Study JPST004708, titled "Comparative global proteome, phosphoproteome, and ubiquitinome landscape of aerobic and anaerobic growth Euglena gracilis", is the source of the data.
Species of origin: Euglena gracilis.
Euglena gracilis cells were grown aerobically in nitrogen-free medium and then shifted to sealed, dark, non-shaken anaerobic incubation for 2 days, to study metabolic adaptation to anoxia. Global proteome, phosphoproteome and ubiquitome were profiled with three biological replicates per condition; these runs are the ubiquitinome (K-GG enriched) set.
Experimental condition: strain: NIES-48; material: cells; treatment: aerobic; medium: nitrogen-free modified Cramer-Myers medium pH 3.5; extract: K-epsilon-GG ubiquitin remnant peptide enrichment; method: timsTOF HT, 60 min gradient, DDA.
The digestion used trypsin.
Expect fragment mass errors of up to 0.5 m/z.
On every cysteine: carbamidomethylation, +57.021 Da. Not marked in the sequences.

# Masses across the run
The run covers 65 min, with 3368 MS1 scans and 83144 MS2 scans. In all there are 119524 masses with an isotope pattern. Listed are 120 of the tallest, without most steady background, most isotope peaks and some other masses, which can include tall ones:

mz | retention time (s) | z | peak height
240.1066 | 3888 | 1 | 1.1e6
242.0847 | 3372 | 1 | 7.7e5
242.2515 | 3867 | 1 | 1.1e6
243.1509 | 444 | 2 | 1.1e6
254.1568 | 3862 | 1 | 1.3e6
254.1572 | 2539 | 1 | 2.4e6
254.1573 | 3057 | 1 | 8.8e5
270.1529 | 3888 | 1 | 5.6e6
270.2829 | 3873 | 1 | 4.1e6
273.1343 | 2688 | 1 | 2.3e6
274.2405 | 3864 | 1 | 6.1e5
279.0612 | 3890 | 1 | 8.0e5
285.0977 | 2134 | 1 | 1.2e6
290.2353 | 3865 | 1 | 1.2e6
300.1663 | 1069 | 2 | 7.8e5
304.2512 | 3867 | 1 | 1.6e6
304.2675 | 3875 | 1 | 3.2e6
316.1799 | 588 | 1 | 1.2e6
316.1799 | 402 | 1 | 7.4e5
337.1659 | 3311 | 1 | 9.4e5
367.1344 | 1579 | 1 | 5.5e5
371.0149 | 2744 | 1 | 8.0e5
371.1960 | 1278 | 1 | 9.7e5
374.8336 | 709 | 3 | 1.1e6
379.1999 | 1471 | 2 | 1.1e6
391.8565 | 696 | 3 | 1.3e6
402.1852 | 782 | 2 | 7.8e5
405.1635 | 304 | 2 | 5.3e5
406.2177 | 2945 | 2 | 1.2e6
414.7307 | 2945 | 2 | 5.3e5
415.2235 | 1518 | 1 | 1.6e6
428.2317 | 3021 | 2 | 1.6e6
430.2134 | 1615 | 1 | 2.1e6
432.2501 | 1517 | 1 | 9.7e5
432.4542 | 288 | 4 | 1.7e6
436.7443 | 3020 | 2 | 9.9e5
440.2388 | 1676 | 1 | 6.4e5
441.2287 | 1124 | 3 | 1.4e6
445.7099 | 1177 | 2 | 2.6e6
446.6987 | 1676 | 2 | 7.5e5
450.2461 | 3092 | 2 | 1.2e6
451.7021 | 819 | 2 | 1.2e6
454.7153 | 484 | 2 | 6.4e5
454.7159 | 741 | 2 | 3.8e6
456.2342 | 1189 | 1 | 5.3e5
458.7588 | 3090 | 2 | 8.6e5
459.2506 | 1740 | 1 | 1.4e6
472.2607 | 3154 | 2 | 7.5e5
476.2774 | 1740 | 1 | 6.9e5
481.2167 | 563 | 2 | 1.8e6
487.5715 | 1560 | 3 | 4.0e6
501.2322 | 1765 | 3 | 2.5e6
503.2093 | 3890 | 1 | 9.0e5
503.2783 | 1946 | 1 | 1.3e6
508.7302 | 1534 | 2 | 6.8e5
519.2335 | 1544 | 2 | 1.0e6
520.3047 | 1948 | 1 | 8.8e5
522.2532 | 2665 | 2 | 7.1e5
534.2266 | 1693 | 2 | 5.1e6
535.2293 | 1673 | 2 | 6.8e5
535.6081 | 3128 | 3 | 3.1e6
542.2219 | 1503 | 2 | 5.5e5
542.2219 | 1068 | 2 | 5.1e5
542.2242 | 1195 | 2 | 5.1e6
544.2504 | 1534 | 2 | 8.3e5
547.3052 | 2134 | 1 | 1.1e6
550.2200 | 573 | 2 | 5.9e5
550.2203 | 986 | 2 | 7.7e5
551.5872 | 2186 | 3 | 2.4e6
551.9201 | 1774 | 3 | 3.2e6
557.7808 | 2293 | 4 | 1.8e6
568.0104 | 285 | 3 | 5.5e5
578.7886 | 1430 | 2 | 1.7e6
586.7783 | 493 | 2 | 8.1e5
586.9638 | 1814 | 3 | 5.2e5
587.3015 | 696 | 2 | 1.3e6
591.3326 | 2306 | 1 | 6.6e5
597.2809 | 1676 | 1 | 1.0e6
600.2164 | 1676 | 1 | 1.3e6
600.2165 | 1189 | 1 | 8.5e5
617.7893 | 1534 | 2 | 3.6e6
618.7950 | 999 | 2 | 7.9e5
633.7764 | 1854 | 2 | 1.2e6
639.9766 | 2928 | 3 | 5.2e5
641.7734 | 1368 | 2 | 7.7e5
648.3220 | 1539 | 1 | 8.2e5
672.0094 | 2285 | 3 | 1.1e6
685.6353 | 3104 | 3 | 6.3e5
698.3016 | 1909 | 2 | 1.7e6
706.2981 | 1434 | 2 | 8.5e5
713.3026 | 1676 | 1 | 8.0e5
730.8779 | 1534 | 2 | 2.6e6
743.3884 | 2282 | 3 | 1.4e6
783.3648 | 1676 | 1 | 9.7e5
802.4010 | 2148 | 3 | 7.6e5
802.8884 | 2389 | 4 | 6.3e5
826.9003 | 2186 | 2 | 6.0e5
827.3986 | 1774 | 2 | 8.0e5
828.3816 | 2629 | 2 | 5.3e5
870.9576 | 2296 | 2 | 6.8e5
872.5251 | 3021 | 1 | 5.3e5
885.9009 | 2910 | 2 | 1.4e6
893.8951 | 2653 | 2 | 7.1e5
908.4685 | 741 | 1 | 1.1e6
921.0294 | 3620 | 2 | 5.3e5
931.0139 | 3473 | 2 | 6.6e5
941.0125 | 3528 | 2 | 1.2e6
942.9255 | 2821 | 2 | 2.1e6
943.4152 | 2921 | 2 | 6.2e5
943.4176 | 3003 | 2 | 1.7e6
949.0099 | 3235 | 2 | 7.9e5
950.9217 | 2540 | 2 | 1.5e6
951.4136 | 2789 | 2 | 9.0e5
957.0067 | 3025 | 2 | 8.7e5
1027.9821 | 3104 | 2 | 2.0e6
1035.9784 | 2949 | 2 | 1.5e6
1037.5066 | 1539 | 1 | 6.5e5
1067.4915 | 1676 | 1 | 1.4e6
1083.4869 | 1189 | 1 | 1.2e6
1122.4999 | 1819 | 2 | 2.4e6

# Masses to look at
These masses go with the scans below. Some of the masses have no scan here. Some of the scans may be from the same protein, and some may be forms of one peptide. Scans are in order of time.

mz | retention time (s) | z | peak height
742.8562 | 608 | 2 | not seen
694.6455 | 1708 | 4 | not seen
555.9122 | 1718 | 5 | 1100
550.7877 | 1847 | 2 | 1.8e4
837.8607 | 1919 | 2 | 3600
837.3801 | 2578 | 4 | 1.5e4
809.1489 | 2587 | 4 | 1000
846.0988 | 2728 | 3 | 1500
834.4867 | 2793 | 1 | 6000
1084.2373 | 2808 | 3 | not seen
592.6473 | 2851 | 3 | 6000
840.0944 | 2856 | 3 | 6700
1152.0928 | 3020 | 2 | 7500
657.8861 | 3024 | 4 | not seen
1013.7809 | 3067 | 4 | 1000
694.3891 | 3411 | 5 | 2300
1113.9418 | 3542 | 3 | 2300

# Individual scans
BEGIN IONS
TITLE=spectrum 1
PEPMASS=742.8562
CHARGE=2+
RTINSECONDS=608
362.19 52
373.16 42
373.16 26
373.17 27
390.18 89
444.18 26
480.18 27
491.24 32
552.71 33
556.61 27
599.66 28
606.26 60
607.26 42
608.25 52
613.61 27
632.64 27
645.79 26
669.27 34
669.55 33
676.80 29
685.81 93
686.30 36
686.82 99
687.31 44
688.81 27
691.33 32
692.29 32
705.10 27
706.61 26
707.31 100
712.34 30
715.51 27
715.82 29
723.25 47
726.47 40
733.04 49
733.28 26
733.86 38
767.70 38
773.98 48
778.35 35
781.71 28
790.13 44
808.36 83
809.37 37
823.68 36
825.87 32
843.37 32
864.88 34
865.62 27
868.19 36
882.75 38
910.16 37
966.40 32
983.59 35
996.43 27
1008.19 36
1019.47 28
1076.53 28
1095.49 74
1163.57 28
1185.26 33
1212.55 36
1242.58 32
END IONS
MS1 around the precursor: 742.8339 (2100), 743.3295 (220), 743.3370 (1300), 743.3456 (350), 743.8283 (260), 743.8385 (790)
Fragment assignments: 362.19 [a2], 373.16 [b2-NH3], 390.18 [b2], 480.18 [y4], 491.24 [b3], 606.26 [b4], 608.25 [y5], 707.31 [y6], 778.35 [b6], 808.36 [y7], 809.37 [y7 iso1], 1076.53 [b9], 1095.49 [y10], 1163.57 [a10], 1242.58 [y11]
Peptide call: K(+114.04)FTDATVQADM(+15.99)K - 99%

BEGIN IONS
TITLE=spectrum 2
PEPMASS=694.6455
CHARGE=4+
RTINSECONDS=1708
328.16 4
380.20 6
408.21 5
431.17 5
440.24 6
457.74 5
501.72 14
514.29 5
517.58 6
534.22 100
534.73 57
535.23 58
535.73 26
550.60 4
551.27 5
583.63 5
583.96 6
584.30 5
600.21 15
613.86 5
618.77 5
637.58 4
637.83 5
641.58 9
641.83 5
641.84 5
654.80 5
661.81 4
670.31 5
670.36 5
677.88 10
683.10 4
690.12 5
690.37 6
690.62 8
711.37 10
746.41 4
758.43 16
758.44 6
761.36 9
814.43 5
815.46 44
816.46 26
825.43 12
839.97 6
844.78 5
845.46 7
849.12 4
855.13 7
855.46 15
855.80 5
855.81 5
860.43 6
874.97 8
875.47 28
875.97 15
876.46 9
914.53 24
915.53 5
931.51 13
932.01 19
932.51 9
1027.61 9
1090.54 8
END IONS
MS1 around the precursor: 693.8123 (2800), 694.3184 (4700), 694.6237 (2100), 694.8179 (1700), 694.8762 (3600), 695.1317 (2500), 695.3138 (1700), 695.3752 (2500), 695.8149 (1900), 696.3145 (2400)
Fragment assignments: 408.21 [y8 2+], 457.74 [y9 2+], 677.88 [y13 2+], 711.37 [b13 2+], 746.41 [y14 2+], 758.43 [y7], 815.46 [y8], 816.46 [y8 iso1], 825.43 [b15 2+], 855.46 [y24 3+], 874.97 [y17 2+ or b16 2+], 914.53 [y9], 915.53 [y9 iso1], 932.01 [b17 2+], 1027.61 [y10 or b9]
Peptide call: VLQDSKLDKASVHEVVLVGGSTRIPK - 90%

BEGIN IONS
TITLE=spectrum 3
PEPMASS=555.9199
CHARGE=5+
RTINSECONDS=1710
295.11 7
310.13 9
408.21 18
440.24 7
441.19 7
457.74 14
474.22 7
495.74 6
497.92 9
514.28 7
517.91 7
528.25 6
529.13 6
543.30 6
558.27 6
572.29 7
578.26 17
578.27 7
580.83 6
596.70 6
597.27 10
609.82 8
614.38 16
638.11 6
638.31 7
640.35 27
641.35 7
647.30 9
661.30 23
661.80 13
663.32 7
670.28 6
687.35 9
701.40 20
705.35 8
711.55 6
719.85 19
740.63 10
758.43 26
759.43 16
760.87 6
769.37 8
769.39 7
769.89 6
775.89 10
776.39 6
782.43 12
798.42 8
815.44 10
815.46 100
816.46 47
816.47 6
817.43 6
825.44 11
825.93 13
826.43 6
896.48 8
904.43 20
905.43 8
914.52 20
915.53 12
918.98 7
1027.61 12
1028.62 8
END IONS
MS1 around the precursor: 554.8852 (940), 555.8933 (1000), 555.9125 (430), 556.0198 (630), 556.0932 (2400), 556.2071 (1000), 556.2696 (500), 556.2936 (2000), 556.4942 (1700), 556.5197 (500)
Same neutral mass as scan 2, at another charge and at about the same time. The peaks in common include scan 2's b13 2+, b15 2+, y7, y8, y8 2+, y9 and y9 2+.
Fragment assignments: 408.21 [y8 2+], 457.74 [y9 2+], 543.30 [b5], 614.38 [y5], 701.40 [y6], 711.55 [b13 2+], 758.43 [y7], 759.43 [y7 iso1], 775.89 [b14 2+], 798.42 [y8-NH3], 815.46 [y8], 816.46 [y8 iso1], 825.93 [b15 2+], 896.48 [y9-H2O], 914.52 [y9], 915.53 [y9 iso1], 1027.61 [y10], 1028.62 [y10 iso1]
Peptide call: VLQDSKLDKASVHEVVLVGGSTRIPK - 90%

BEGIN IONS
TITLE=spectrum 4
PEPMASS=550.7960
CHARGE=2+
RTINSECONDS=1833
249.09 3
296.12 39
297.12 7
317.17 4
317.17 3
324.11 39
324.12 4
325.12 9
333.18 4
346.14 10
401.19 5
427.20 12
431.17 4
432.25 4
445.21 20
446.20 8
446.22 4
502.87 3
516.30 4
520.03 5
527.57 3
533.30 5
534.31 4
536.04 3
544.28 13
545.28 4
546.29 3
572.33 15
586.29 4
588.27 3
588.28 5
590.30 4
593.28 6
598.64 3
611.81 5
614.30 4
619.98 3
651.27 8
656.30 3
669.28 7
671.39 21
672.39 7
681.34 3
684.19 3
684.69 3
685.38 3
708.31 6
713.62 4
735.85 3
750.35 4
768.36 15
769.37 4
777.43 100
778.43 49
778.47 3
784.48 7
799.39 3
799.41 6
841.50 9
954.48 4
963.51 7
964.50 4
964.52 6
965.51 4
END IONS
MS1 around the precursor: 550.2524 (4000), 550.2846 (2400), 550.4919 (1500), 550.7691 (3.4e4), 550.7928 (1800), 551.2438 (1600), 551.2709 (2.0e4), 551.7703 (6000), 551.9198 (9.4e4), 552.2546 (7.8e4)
Fragment assignments: 296.12 [a2], 324.11 [b2], 333.18 [y3], 432.25 [y4], 516.30 [y5-NH3], 533.30 [y5], 651.27 [b5-H2O], 669.28 [b5], 750.35 [b6-H2O], 768.36 [b6], 769.37 [b6 iso1], 777.43 [y7], 778.43 [y7 iso1], 954.48 [b8], 963.51 [y8], 964.50 [y8 iso1]
Peptide call: HWPFTVVSK - 99%

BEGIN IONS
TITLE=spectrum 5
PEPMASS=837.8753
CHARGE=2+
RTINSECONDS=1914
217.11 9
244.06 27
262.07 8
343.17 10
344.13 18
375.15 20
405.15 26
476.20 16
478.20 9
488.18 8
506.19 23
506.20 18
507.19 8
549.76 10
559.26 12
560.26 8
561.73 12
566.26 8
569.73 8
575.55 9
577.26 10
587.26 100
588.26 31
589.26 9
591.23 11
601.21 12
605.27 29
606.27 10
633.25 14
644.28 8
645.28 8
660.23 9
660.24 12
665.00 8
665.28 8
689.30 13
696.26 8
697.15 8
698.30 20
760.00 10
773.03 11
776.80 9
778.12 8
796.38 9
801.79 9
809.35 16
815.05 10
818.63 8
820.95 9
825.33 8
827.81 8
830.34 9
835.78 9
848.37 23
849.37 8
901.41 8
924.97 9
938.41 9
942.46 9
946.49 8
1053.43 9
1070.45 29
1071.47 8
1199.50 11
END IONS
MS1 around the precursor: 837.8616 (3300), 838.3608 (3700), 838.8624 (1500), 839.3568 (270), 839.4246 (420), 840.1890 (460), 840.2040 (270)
Fragment assignments: 244.06 [y2-H2O], 262.07 [y2], 375.15 [y3], 405.15 [b4], 476.20 [y4], 478.20 [a5], 488.18 [b5-H2O], 506.19 [b5], 559.26 [y5-H2O], 577.26 [y5], 587.26 [b6-H2O], 588.26 [b6-H2O iso1], 605.27 [b6], 606.27 [b6 iso1], 644.28 [b7-H2O], 809.35 [y7-H2O], 830.34 [b9-H2O], 848.37 [b9], 849.37 [b9 iso1], 938.41 [y8-H2O], 1053.43 [y10-NH3], 1070.45 [y10], 1071.47 [y10 iso1], 1199.50 [b12]
Peptide call: GSPYTVGGEYSTTLQD - 99%

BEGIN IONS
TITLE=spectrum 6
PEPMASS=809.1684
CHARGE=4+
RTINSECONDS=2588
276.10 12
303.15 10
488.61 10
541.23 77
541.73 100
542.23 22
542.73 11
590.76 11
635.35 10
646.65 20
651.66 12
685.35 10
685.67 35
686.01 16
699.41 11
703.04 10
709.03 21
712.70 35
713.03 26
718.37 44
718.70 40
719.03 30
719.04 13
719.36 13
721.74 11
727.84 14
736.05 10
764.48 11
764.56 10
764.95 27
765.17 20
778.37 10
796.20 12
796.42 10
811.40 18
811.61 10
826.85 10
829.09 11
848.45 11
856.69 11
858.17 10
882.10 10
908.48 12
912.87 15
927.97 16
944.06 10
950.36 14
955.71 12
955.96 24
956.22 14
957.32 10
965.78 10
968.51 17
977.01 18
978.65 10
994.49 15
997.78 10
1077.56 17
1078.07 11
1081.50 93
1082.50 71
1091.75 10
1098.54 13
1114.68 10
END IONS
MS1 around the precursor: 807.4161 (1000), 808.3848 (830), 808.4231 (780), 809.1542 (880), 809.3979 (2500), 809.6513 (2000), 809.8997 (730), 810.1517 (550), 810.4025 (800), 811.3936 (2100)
Fragment assignments: 276.10 [b2], 303.15 [y2], 541.73 [y9 2+], 685.67 [b19 3+], 718.37 [b20 3+], 727.84 [b13 2+], 778.37 [b14 2+], 956.22 [b8], 957.32 [b8 iso1], 977.01 [b18 2+], 1081.50 [y9], 1082.50 [y9 iso1]
Peptide call: M(+15.99)KETAESYLGKTVTKAVVTVPAYFNDAQR - 90%

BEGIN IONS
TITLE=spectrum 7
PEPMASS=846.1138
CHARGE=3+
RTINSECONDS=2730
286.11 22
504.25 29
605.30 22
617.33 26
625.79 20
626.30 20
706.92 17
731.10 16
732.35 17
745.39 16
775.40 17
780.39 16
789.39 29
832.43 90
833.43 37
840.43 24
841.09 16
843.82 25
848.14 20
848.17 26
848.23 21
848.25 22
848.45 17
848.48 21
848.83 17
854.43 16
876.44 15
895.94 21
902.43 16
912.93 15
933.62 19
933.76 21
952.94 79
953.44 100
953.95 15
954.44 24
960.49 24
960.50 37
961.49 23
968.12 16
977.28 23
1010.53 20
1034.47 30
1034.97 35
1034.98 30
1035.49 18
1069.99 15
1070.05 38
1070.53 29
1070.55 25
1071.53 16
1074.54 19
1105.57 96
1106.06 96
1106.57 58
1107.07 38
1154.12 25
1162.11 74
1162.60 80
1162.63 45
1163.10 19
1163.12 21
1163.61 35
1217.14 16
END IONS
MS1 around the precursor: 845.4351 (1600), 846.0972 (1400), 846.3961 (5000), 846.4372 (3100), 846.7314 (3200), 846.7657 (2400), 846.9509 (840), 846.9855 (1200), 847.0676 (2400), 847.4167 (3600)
Fragment assignments: 504.25 [y4], 617.33 [y5], 732.35 [b14 2+], 745.39 [y6], 775.40 [y21 3+], 789.39 [b15 2+], 832.43 [y7], 833.43 [y7 iso1], 840.43 [prec-H2O 3+], 960.50 [y8], 961.49 [y8 iso1], 1070.05 [y19 2+], 1074.54 [b20 2+], 1105.57 [y20 2+], 1162.60 [y21 2+]
Peptide call: NVIACAILHAQGSQLQSQIDTIR - 99%

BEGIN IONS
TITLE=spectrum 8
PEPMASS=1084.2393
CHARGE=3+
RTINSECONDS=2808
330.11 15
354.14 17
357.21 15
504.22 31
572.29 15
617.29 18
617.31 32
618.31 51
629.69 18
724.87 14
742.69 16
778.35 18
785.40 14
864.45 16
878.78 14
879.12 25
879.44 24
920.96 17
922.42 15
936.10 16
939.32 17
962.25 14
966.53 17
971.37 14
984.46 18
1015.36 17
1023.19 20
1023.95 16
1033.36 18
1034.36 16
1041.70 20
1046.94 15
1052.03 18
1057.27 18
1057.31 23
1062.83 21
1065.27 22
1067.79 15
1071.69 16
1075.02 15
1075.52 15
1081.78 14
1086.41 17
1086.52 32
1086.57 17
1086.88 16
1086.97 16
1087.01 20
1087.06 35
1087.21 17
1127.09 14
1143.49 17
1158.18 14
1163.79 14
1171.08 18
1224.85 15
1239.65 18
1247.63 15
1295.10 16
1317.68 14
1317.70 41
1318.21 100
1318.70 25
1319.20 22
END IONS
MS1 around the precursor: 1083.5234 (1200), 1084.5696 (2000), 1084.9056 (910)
Fragment assignments: -
Peptide call: not identified

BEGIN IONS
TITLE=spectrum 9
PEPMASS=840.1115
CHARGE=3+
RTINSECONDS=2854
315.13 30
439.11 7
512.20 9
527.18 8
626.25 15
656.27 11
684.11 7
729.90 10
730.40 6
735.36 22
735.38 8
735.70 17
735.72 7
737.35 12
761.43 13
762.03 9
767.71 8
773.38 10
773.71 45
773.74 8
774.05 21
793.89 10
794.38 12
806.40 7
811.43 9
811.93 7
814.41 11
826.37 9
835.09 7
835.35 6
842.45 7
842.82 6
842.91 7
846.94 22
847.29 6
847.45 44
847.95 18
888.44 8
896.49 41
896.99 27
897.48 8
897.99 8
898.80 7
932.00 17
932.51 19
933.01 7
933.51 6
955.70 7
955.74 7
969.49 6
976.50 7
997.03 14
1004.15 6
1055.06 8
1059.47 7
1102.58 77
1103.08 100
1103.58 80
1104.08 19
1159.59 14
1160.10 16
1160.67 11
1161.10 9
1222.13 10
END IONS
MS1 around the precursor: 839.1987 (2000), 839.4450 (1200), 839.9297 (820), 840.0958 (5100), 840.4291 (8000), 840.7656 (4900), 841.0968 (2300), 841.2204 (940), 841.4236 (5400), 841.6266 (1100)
Fragment assignments: 315.13 [b3], 527.18 [b5], 656.27 [b6], 729.90 [y15 2+], 735.70 [y22 3+], 761.43 [y7], 773.71 [y23 3+], 811.43 [y16 2+], 826.37 [b8], 847.45 [y17 2+], 896.49 [y18 2+], 932.51 [y19 2+], 997.03 [y20 2+], 1103.08 [y22 2+], 1159.59 [y23 2+], 1160.67 [y11]
Peptide call: SINPDEAVAYGAAVQASILTGQKSK - 90%

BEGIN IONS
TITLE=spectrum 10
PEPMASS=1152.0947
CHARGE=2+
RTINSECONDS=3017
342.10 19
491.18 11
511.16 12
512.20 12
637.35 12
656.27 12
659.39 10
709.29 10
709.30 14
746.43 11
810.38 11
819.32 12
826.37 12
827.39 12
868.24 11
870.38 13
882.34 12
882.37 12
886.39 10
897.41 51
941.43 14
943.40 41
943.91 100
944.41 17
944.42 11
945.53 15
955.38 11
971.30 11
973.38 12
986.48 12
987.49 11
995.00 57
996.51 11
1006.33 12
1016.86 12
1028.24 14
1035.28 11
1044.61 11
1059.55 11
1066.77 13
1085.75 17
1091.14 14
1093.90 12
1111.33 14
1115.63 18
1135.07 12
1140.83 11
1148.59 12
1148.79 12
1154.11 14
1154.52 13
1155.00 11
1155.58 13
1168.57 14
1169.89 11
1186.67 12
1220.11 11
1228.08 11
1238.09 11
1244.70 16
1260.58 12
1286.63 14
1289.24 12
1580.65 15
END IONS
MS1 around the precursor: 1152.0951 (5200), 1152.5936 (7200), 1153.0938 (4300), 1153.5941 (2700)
Fragment assignments: 656.27 [b6], 659.39 [y6], 709.30 [b7-H2O], 746.43 [y7], 826.37 [b8], 897.41 [b9], 995.00 [y20 2+], 1044.61 [y10], 1115.63 [y11], 1186.67 [y12]
Peptide call: SINPDEAVAYGAAVQASILTGQK - 90%

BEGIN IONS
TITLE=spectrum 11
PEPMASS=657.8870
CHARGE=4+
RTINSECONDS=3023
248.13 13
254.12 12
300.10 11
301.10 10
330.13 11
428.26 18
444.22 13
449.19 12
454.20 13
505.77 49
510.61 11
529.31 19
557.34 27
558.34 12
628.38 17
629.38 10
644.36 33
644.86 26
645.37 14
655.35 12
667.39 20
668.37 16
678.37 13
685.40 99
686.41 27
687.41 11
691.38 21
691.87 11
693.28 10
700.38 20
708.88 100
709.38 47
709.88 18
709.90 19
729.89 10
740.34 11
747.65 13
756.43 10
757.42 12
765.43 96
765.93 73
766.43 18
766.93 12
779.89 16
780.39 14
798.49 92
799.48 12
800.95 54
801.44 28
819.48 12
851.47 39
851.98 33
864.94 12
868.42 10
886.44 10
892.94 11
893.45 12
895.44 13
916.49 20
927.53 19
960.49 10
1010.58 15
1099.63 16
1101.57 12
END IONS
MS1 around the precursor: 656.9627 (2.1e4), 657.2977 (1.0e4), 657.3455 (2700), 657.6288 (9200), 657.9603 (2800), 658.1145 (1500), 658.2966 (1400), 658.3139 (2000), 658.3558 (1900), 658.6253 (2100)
Fragment assignments: 248.13 [y2], 428.26 [b4], 529.31 [b5], 628.38 [b6], 644.36 [y12 2+], 667.39 [b7-H2O], 685.40 [b7], 686.41 [b7 iso1], 691.38 [y6], 708.88 [y13 2+], 756.43 [y14-H2O 2+ or b22 3+], 765.43 [y14 2+], 798.49 [b8], 799.48 [b8 iso1], 800.95 [y15 2+], 819.48 [y7], 851.47 [y16 2+], 916.49 [y17 2+], 927.53 [b9], 1010.58 [b10-H2O], 1099.63 [b11], 1101.57 [y21 2+]
Peptide call: KSVITVGIETALEGGQILKSKIDTK - 99%

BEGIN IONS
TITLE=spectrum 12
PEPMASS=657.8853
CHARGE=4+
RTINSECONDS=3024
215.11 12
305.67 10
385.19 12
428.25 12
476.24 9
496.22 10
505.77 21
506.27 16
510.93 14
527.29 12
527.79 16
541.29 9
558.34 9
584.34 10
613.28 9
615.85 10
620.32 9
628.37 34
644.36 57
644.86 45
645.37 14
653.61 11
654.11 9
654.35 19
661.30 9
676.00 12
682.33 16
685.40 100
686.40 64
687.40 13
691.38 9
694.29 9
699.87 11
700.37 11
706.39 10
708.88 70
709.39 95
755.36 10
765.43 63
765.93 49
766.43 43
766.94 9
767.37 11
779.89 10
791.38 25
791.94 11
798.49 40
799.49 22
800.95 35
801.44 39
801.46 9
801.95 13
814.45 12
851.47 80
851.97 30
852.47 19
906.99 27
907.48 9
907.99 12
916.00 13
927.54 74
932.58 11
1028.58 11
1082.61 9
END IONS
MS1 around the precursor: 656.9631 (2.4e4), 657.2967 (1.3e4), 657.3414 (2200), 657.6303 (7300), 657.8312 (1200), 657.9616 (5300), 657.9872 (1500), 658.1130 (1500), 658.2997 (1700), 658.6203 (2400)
The same precursor as scan 11 and at about the same time. Shared peaks include scan 11's b8, b9, y6, y12 2+, y14 2+, y15 2+, y16 2+ and y17 2+.
Fragment assignments: 428.25 [b4], 476.24 [y4], 510.93 [y14 3+], 628.37 [b6], 644.36 [y12 2+], 653.61 [prec-H2O 4+], 676.00 [b20 3+], 685.40 [b7], 691.38 [y6], 699.87 [b14 2+ or y13-H2O 2+], 709.39 [y13 2+], 765.43 [y14 2+], 798.49 [b8], 799.49 [b8 iso1], 801.44 [y15 2+], 851.47 [y16 2+], 916.00 [y17 2+], 927.54 [b9], 932.58 [y8], 1028.58 [b10], 1082.61 [b11-NH3]
Peptide call: KSVITVGIETALEGGQILKSKIDTK - 99%

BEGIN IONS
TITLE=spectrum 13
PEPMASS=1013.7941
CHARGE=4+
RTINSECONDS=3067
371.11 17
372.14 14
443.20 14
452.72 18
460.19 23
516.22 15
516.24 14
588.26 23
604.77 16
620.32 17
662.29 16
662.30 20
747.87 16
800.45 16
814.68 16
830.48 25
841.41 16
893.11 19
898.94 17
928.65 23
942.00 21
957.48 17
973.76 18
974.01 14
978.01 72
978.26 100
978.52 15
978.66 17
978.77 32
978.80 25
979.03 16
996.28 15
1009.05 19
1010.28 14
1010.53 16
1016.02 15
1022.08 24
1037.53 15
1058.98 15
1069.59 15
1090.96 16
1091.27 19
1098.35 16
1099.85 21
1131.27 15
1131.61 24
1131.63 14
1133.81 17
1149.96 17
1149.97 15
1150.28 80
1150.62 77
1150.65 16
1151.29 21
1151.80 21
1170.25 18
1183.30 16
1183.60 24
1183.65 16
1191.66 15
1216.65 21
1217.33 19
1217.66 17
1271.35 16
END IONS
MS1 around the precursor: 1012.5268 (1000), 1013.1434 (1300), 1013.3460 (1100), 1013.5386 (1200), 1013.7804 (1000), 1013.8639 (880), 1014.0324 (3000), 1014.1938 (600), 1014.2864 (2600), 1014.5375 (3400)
Fragment assignments: 588.26 [y5], 662.30 [b7], 830.48 [y8], 978.26 [y19 2+], 1022.08 [y20 2+], 1098.35 [b11 or b21 2+], 1150.62 [y22 2+]
Peptide call: GSPYTVGGEYSTTLQDPKKSVITVGIETALEGGQILKSK - 85%

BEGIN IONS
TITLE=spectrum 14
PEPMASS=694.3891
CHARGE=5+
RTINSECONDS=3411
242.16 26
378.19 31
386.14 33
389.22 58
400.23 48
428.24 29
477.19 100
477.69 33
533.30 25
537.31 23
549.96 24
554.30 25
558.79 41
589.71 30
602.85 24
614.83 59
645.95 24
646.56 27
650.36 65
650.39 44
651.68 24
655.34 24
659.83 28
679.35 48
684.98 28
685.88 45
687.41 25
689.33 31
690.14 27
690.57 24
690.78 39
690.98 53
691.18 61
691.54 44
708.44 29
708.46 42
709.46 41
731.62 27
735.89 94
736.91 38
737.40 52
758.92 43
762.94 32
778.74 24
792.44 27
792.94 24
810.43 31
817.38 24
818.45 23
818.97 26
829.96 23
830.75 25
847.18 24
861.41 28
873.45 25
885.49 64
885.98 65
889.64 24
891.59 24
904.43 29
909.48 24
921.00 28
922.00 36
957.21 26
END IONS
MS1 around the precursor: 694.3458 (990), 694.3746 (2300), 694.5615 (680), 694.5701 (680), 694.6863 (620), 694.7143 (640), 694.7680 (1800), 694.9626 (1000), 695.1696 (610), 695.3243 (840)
Fragment assignments: 533.30 [b10 2+], 537.31 [b5], 650.36 [b6], 685.88 [b13 2+], 690.98 [prec-H2O 5+], 792.44 [y14 2+], 885.98 [y16 2+], 891.59 [b8], 921.00 [y17 2+]
Peptide call: PLVQVLKISSFSAEQAGEILEIAMDIKANPKK - 90%

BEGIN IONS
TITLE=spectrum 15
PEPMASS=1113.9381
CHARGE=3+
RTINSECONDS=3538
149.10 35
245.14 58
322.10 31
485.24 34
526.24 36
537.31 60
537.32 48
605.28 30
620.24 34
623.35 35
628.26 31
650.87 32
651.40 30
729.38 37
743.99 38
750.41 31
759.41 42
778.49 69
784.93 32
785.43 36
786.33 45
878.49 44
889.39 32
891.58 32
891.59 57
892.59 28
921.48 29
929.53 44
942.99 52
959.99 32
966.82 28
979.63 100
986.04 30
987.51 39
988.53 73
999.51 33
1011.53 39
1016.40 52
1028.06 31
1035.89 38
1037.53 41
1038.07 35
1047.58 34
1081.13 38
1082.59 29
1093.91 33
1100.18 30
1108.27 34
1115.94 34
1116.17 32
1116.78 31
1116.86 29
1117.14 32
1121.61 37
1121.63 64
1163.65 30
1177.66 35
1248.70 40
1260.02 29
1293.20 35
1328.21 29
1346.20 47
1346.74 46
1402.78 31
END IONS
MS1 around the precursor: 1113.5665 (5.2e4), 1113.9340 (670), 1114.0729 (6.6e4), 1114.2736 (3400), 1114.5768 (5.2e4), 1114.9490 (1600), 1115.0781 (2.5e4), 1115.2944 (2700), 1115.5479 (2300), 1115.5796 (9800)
Fragment assignments: 537.31 [b5], 651.40 [y18-H2O 3+], 750.41 [b14 2+], 778.49 [b7], 785.43 [y7], 878.49 [b17 2+], 891.59 [b8], 892.59 [b8 iso1], 921.48 [y17 2+], 942.99 [b18 2+], 987.51 [y9], 999.51 [b19 2+], 1082.59 [y10-H2O], 1108.27 [prec-H2O 3+], 1346.20 [y25 2+]
Peptide call: PLVQVLKISSFSAEQAGEILEIAMDIKANPK - 90%

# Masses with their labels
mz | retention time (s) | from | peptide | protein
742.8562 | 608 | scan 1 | K(+114.04)FTDATVQADM(+15.99)K | Heat shock protein 70 (Q6WGI4)
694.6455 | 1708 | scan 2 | VLQDSKLDKASVHEVVLVGGSTRIPK | Heat shock protein 70 (Q6WGI4)
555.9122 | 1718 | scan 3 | VLQDSKLDKASVHEVVLVGGSTRIPK | Heat shock protein 70 (Q6WGI4)
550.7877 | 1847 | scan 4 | HWPFTVVSK | Heat shock protein 70 (Q6WGI4)
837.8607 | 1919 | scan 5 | GSPYTVGGEYSTTLQD | Porin-like protein (Q9FPM7)
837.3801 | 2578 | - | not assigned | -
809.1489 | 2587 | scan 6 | M(+15.99)KETAESYLGKTVTKAVVTVPAYFNDAQR | Heat shock protein 70 (Q6WGI4)
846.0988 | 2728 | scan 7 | NVIACAILHAQGSQLQSQIDTIR | H/ACA ribonucleoprotein complex subunit 2 (Q4VG17)
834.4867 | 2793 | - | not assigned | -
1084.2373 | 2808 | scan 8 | not assigned | -
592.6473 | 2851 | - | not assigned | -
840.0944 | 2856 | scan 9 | SINPDEAVAYGAAVQASILTGQKSK | Heat shock protein 70 (Q6WGI4)
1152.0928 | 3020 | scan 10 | SINPDEAVAYGAAVQASILTGQK | Heat shock protein 70 (Q6WGI4)
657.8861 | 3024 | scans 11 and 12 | KSVITVGIETALEGGQILKSKIDTK | Porin-like protein (Q9FPM7)
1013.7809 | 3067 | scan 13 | GSPYTVGGEYSTTLQDPKKSVITVGIETALEGGQILKSK | Porin-like protein (Q9FPM7)
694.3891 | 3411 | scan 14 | PLVQVLKISSFSAEQAGEILEIAMDIKANPKK | ornithine carbamoyltransferase (A0A142D9X7)
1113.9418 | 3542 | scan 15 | PLVQVLKISSFSAEQAGEILEIAMDIKANPK | ornithine carbamoyltransferase (A0A142D9X7)

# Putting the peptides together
- Scans 1, 2, 3, 4, 6, 9 and 10: 6 peptides of Heat shock protein 70 (Q6WGI4, Euglena gracilis). These scans cover residues 58-78, 109-137, 303-328 and 345-369 of its 463 residues.
- Scans 5, 11, 12 and 13: 3 peptides of Porin-like protein (Q9FPM7, Euglena gracilis). These scans cover residues 205-247 of its 290 residues.
- Scans 14 and 15: 2 peptides of ornithine carbamoyltransferase (A0A142D9X7, Euglena gracilis). These scans cover residues 2-33 of its 309 residues.